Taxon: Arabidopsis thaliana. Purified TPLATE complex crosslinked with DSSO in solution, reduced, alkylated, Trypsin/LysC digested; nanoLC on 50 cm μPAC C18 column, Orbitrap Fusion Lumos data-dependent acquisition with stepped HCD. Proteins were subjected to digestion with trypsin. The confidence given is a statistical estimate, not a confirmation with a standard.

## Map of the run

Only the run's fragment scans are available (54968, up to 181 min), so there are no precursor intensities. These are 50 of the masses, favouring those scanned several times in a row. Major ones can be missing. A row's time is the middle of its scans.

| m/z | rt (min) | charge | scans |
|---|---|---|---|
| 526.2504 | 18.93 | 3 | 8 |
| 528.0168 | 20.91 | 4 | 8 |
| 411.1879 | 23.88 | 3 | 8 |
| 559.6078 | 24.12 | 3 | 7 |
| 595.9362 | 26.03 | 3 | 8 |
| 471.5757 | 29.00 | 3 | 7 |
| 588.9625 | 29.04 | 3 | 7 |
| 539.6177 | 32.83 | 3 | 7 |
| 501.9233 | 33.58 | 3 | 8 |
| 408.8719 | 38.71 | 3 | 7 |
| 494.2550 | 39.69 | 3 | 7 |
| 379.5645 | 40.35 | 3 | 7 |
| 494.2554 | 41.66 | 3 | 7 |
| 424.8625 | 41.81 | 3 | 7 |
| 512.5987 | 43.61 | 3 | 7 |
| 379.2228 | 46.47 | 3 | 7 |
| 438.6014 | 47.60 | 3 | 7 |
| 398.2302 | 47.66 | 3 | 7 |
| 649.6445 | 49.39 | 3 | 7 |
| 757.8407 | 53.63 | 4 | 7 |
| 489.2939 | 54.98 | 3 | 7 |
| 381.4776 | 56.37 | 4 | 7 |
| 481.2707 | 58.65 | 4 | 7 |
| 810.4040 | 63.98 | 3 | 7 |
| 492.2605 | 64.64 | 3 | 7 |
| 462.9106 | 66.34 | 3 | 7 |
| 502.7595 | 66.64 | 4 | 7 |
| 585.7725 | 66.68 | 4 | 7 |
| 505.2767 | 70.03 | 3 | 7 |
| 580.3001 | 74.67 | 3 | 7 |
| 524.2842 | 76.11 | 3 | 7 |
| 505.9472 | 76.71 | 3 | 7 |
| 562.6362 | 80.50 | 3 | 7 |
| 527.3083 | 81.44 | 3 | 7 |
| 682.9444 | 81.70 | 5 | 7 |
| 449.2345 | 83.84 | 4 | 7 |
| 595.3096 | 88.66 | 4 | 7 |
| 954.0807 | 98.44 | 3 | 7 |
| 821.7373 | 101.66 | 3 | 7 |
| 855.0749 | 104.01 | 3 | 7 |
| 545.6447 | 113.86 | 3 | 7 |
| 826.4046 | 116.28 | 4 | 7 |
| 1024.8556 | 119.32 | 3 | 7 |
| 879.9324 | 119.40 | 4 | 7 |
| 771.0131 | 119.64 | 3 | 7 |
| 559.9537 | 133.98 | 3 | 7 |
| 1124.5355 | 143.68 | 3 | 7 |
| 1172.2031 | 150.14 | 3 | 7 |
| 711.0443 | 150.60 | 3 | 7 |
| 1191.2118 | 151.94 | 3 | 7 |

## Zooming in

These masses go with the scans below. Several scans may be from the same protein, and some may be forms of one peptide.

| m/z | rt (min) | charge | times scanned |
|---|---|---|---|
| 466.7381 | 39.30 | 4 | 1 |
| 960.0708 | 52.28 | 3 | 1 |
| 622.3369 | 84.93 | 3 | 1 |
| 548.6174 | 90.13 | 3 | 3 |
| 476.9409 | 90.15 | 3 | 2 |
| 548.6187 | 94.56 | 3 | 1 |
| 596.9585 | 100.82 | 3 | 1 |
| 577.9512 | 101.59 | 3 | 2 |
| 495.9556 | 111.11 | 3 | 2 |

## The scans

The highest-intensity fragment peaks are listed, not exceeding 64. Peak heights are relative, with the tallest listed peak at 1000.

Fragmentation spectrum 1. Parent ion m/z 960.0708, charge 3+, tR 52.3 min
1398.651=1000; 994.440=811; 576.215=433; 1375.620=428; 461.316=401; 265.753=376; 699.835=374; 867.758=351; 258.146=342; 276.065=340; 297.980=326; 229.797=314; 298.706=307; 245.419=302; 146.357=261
Hits:
1) DC(cam)SNVSVC(cam)NNC(cam)GLPGHIAAEC(cam)TAESR	60%
Source protein: F10A5.22 (Q9LQZ9), if the peptide is right
Identified fragments:
276.065,b2
576.215,b5
699.835,y13^2
994.440,y9
1398.651,y13

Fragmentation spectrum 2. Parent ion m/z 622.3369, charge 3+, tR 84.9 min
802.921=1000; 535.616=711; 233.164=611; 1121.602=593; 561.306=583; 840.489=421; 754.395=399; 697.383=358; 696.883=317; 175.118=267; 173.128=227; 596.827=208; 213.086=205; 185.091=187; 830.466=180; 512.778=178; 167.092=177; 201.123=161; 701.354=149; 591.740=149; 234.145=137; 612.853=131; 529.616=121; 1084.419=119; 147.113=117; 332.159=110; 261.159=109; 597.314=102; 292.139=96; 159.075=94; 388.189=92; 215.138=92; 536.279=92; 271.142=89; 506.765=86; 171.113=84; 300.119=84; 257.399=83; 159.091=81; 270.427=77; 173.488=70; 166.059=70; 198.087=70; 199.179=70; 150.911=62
Hits:
1) FLPDSLAPH(cam)TEAQLLR	75%
Source protein: Paired amphipathic helix protein Sin3-like 2 (SNL2, Q9LFQ3), if the peptide is right
Identified fragments:
173.128,internal SL-28
175.118,y1
185.091,internal PD-28
201.123,internal SL
213.086,internal PD
233.164,a2
261.159,b2
292.139,internal PH(cam)
300.119,internal PDS
512.778,y8^2
535.616,y14^3
561.306,y9^2
596.827,y10^2
696.883,y12^2
697.383,y12^2 isotope
754.395,y13^2
802.921,y14^2
830.466,y7
1121.602,y9

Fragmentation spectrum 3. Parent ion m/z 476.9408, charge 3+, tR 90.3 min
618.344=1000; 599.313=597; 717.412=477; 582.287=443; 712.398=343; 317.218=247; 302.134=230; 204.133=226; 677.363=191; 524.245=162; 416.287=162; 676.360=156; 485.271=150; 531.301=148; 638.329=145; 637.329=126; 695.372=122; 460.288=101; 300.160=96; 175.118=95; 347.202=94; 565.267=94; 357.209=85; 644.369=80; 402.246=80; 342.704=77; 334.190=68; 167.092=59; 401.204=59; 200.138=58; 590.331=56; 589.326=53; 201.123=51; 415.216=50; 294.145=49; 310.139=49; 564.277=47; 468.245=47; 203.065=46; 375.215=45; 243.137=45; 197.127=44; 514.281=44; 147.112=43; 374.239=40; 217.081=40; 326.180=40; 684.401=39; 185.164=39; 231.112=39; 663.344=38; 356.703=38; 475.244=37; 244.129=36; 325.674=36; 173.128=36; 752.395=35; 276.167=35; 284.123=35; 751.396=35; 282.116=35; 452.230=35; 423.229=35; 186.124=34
Hits:
1) KDLQNLVSDVLGK	99%
Source protein: Paired amphipathic helix protein Sin3-like 2 (SNL2, Q9LFQ3)
Identified fragments:
147.112,y1
186.124,y2-18
203.065,internal SD
204.133,y2
243.137,b4^2
244.129,b2
284.123,internal VSD-18
300.160,b5^2
302.134,internal VSD
317.218,y3
356.703,b6^2
357.209,b3
401.204,internal VSDV
415.216,internal LVSD
416.287,y4
468.245,b4-17
485.271,b4
514.281,y5-17
582.287,b5-17
599.313,b5
618.344,y6
684.401,a6
695.372,b6-17
712.398,b6
717.412,y7

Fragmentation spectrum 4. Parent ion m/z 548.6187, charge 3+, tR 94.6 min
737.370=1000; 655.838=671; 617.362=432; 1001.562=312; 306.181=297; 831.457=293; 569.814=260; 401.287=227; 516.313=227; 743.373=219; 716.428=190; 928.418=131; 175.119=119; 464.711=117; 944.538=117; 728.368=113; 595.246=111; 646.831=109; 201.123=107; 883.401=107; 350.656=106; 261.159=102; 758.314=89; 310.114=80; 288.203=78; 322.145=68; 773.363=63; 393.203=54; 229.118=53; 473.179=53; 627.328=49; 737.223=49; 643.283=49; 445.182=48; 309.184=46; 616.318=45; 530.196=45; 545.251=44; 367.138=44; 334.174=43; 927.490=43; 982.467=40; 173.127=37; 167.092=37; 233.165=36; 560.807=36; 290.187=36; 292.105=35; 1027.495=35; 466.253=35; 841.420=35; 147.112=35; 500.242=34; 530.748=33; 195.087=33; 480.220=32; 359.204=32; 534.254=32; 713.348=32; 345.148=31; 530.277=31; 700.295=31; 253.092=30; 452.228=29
Hits:
1) (cam)-LYGDHGLDVTDLIR	80%
Source protein: Paired amphipathic helix protein Sin3-like 2 (SNL2, Q9LFQ3), if the peptide is right
Identified fragments:
167.092,internal HG-28
173.127,internal VT-28
175.119,y1
195.087,internal HG
201.123,internal VT
229.118,internal LD
253.092,internal DH
288.203,y2
306.181,a2
309.184,y5^2
310.114,internal GDH
322.145,b5^2
334.174,b2
350.656,b6^2
367.138,internal GDHG
401.287,y3
464.711,b8^2
473.179,internal YGDH
516.313,y4
560.807,y10-18^2
569.814,y10^2
617.362,y5
627.328,y11^2
643.283,b5
646.831,y12-18^2
655.838,y12^2
716.428,y6
728.368,y13-18^2
737.370,y13^2
831.457,y7
928.418,b8
944.538,y8
1001.562,y9

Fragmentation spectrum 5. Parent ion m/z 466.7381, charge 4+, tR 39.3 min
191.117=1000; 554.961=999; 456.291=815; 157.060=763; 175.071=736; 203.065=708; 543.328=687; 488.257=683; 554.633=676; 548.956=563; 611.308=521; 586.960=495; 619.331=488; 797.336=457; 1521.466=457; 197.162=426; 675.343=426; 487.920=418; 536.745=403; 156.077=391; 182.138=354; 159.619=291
Hits:
1) SDSLSHQTSLAGHSPLAR	90%
Source protein: Serine/arginine repetitive matrix protein (AXX17_At2g14750, A0A178VYY7)
Identified fragments:
175.071,a2
203.065,b2
456.291,y4
487.920,y14^3
488.257,y14^3 isotope
543.328,y5
554.633,y16^3
619.331,y12^2

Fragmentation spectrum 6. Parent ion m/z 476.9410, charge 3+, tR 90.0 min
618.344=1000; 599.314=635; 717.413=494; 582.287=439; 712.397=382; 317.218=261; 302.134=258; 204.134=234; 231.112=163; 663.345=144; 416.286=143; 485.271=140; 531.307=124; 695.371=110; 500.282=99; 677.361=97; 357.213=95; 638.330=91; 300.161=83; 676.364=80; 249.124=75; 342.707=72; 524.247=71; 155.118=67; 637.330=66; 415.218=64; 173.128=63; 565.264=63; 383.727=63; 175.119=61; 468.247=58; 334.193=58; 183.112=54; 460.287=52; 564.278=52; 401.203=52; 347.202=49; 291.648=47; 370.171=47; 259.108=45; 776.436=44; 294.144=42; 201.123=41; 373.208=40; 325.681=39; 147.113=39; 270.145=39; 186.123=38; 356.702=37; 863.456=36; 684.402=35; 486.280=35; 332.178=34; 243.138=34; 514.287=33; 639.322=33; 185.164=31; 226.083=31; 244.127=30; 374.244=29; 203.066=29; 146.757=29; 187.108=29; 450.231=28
Same precursor as scan 3 and at about the same time. The peaks in common include that scan's b6, b6^2, y1, y2, y3, y4, y6 and y7.
Hits:
1) KDLQNLVSDVLGK	99%
Source protein: Paired amphipathic helix protein Sin3-like 2 (SNL2, Q9LFQ3)
Identified fragments:
147.113,y1
186.123,y2-18
187.108,y2-17
203.066,internal SD
204.134,y2
243.138,b4^2
244.127,b2
291.648,b5-17^2
300.161,b5^2
302.134,internal VSD
317.218,y3
356.702,b6^2
357.213,b3
401.203,internal VSDV
415.218,internal LVSD
416.286,y4
468.247,b4-17
485.271,b4
514.287,y5-17
582.287,b5-17
599.314,b5
618.344,y6
684.402,a6
695.371,b6-17
712.397,b6
717.413,y7

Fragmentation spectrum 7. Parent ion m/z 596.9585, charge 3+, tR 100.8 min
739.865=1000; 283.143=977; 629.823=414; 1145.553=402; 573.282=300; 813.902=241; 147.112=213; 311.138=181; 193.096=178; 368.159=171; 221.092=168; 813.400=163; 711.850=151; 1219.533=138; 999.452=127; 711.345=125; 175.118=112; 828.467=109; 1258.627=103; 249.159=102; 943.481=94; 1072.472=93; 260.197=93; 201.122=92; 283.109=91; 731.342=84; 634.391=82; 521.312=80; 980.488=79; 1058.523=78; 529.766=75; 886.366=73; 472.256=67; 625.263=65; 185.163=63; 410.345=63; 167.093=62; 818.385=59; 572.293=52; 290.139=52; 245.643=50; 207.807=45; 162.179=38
Hits:
1) YFGYISDDH(cam)INFLK	90%
Source protein: Serine/arginine repetitive matrix protein (AXX17_At2g14750, A0A178VYY7)
Identified fragments:
147.112,y1
193.096,internal GY-28
201.122,internal IS
221.092,internal GY
260.197,y2
283.143,a2
311.138,b2
368.159,b3
472.256,y7^2
521.312,y4
529.766,y8^2
573.282,y9^2
629.823,y10^2
634.391,y5
731.342,b6
739.865,y12^2
813.400,y13^2
813.902,y13^2 isotope
828.467,y6
1058.523,y8
1145.553,y9
1258.627,y10

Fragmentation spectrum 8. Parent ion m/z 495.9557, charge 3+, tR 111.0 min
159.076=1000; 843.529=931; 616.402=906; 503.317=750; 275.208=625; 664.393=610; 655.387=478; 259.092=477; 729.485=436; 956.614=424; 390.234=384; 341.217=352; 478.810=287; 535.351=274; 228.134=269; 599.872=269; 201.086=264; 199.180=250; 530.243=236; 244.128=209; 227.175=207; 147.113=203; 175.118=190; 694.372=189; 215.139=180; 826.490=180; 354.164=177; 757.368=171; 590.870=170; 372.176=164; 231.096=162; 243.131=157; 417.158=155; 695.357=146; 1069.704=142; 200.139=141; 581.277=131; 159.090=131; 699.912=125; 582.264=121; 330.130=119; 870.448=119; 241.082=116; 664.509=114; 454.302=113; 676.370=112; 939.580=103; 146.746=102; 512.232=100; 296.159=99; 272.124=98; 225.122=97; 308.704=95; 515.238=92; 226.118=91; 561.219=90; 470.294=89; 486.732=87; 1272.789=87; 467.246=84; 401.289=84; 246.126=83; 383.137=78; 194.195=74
Hits:
1) SAEELLNIIIDKK	99%
Source protein: Paired amphipathic helix protein Sin3-like 2 (SNL2, Q9LFQ3)
Identified fragments:
147.113,y1
159.076,b2
199.180,internal LL-28
200.139,internal LN-28
201.086,internal AE
215.139,internal EL-28
225.122,internal EL-18
227.175,internal LL
228.134,internal LN
231.096,internal EE-28
241.082,internal EE-18
243.131,internal EL
244.128,internal DK
259.092,internal EE
275.208,y2
308.704,y5^2
330.130,internal AEE
341.217,internal LLN
354.164,internal EEL-18
372.176,internal EEL
390.234,y3
417.158,b4
454.302,internal LLNI
470.294,y8-17^2
478.810,y8^2
503.317,y4
512.232,b5-18
530.243,b5
535.351,y9^2
590.870,y10-18^2
599.872,y10^2
616.402,y5
655.387,y11-18^2
664.393,y11^2
699.912,y12^2
729.485,y6
757.368,b7
843.529,y7
870.448,b8
939.580,y8-17
956.614,y8
1069.704,y9

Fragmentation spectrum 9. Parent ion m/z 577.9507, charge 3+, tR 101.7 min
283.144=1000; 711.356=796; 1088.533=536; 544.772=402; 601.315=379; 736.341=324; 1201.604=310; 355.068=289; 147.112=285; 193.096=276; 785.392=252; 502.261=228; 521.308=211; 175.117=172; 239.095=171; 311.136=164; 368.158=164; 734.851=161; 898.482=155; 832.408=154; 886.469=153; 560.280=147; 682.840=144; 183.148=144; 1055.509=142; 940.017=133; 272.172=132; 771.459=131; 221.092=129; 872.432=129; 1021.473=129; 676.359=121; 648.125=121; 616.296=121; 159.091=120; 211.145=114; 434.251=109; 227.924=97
Against scan 7, the neutral mass is about 57.02 Da lighter. Shared peaks include scan 7's b2, b3, y1 and y4. Moved by the same mass, divided by the ion's charge: scan 7's y6 to 771.459, y9 to 1088.533, y9^2 to 544.772, y10 to 1201.604, y10^2 to 601.315.
Hits:
1) YFGYISDDHINFLK	99%
Source protein: Serine/arginine repetitive matrix protein (AXX17_At2g14750, A0A178VYY7)
Identified fragments:
147.112,y1
193.096,internal GY-28
221.092,internal GY
283.144,a2
311.136,b2
368.158,b3
521.308,y4
544.772,y9^2
601.315,y10^2
682.840,y11^2
711.356,y12^2
771.459,y6
886.469,y7
1088.533,y9
1201.604,y10

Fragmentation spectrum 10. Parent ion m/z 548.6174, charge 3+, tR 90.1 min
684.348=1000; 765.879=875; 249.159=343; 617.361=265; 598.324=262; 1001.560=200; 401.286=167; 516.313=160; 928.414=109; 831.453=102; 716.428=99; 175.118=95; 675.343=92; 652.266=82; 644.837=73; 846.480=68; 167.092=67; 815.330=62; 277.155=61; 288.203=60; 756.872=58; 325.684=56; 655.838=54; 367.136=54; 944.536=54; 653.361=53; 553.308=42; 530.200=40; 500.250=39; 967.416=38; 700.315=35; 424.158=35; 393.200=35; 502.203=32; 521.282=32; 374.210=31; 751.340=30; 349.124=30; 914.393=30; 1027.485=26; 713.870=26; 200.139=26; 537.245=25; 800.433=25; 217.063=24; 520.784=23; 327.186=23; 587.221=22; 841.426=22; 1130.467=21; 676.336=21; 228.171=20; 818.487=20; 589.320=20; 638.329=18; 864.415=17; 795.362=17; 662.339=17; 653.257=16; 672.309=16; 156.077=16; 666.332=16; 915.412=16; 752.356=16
Hits:
1) LYGDH(cam)GLDVTDLIR	90%
Source protein: Paired amphipathic helix protein Sin3-like 2 (SNL2, Q9LFQ3)
Identified fragments:
175.118,y1
249.159,a2
277.155,b2
288.203,y2
367.136,internal GDH(cam)
401.286,y3
424.158,internal GDH(cam)G
516.313,y4
530.200,internal YGDH(cam)
589.320,y10-18^2
598.324,y10^2
617.361,y5
655.838,y11^2
675.343,y12-18^2
684.348,y12^2
716.428,y6
756.872,y13-18^2
765.879,y13^2
831.453,y7
928.414,b8
944.536,y8
1001.560,y9
1027.485,b9

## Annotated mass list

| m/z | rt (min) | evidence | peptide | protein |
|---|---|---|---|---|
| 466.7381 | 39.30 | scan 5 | SDSLSHQTSLAGHSPLAR | Serine/arginine repetitive matrix protein (A0A178VYY7) |
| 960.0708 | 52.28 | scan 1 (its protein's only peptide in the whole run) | DC(cam)SNVSVC(cam)NNC(cam)GLPGHIAAEC(cam)TAESR (uncertain) | F10A5.22 (Q9LQZ9), if the peptide is right (rests on one peptide) |
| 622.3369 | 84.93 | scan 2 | FLPDSLAPH(cam)TEAQLLR (uncertain) | SNL2, if the peptide is right |
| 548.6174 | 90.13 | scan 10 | LYGDH(cam)GLDVTDLIR | SNL2 |
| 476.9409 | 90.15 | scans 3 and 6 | KDLQNLVSDVLGK | SNL2 |
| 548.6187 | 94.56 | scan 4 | (cam)-LYGDHGLDVTDLIR (uncertain) | SNL2, if the peptide is right |
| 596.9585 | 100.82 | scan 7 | YFGYISDDH(cam)INFLK | Serine/arginine repetitive matrix protein (A0A178VYY7) |
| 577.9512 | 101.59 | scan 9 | YFGYISDDHINFLK | Serine/arginine repetitive matrix protein (A0A178VYY7) |
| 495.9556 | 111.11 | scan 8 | SAEELLNIIIDKK | SNL2 |

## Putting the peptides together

- Scans 3, 6, 8 and 10: 3 peptides of Paired amphipathic helix protein Sin3-like 2 (SNL2, Q9LFQ3). These scans cover residues 369-381, 544-556 and 580-593 of its 1367 residues. Scans 2 and 4 may belong here too.
- Scans 5, 7 and 9: 2 peptides of Serine/arginine repetitive matrix protein (AXX17_At2g14750, A0A178VYY7). These scans cover residues 329-346 and 697-710 of its 1211 residues.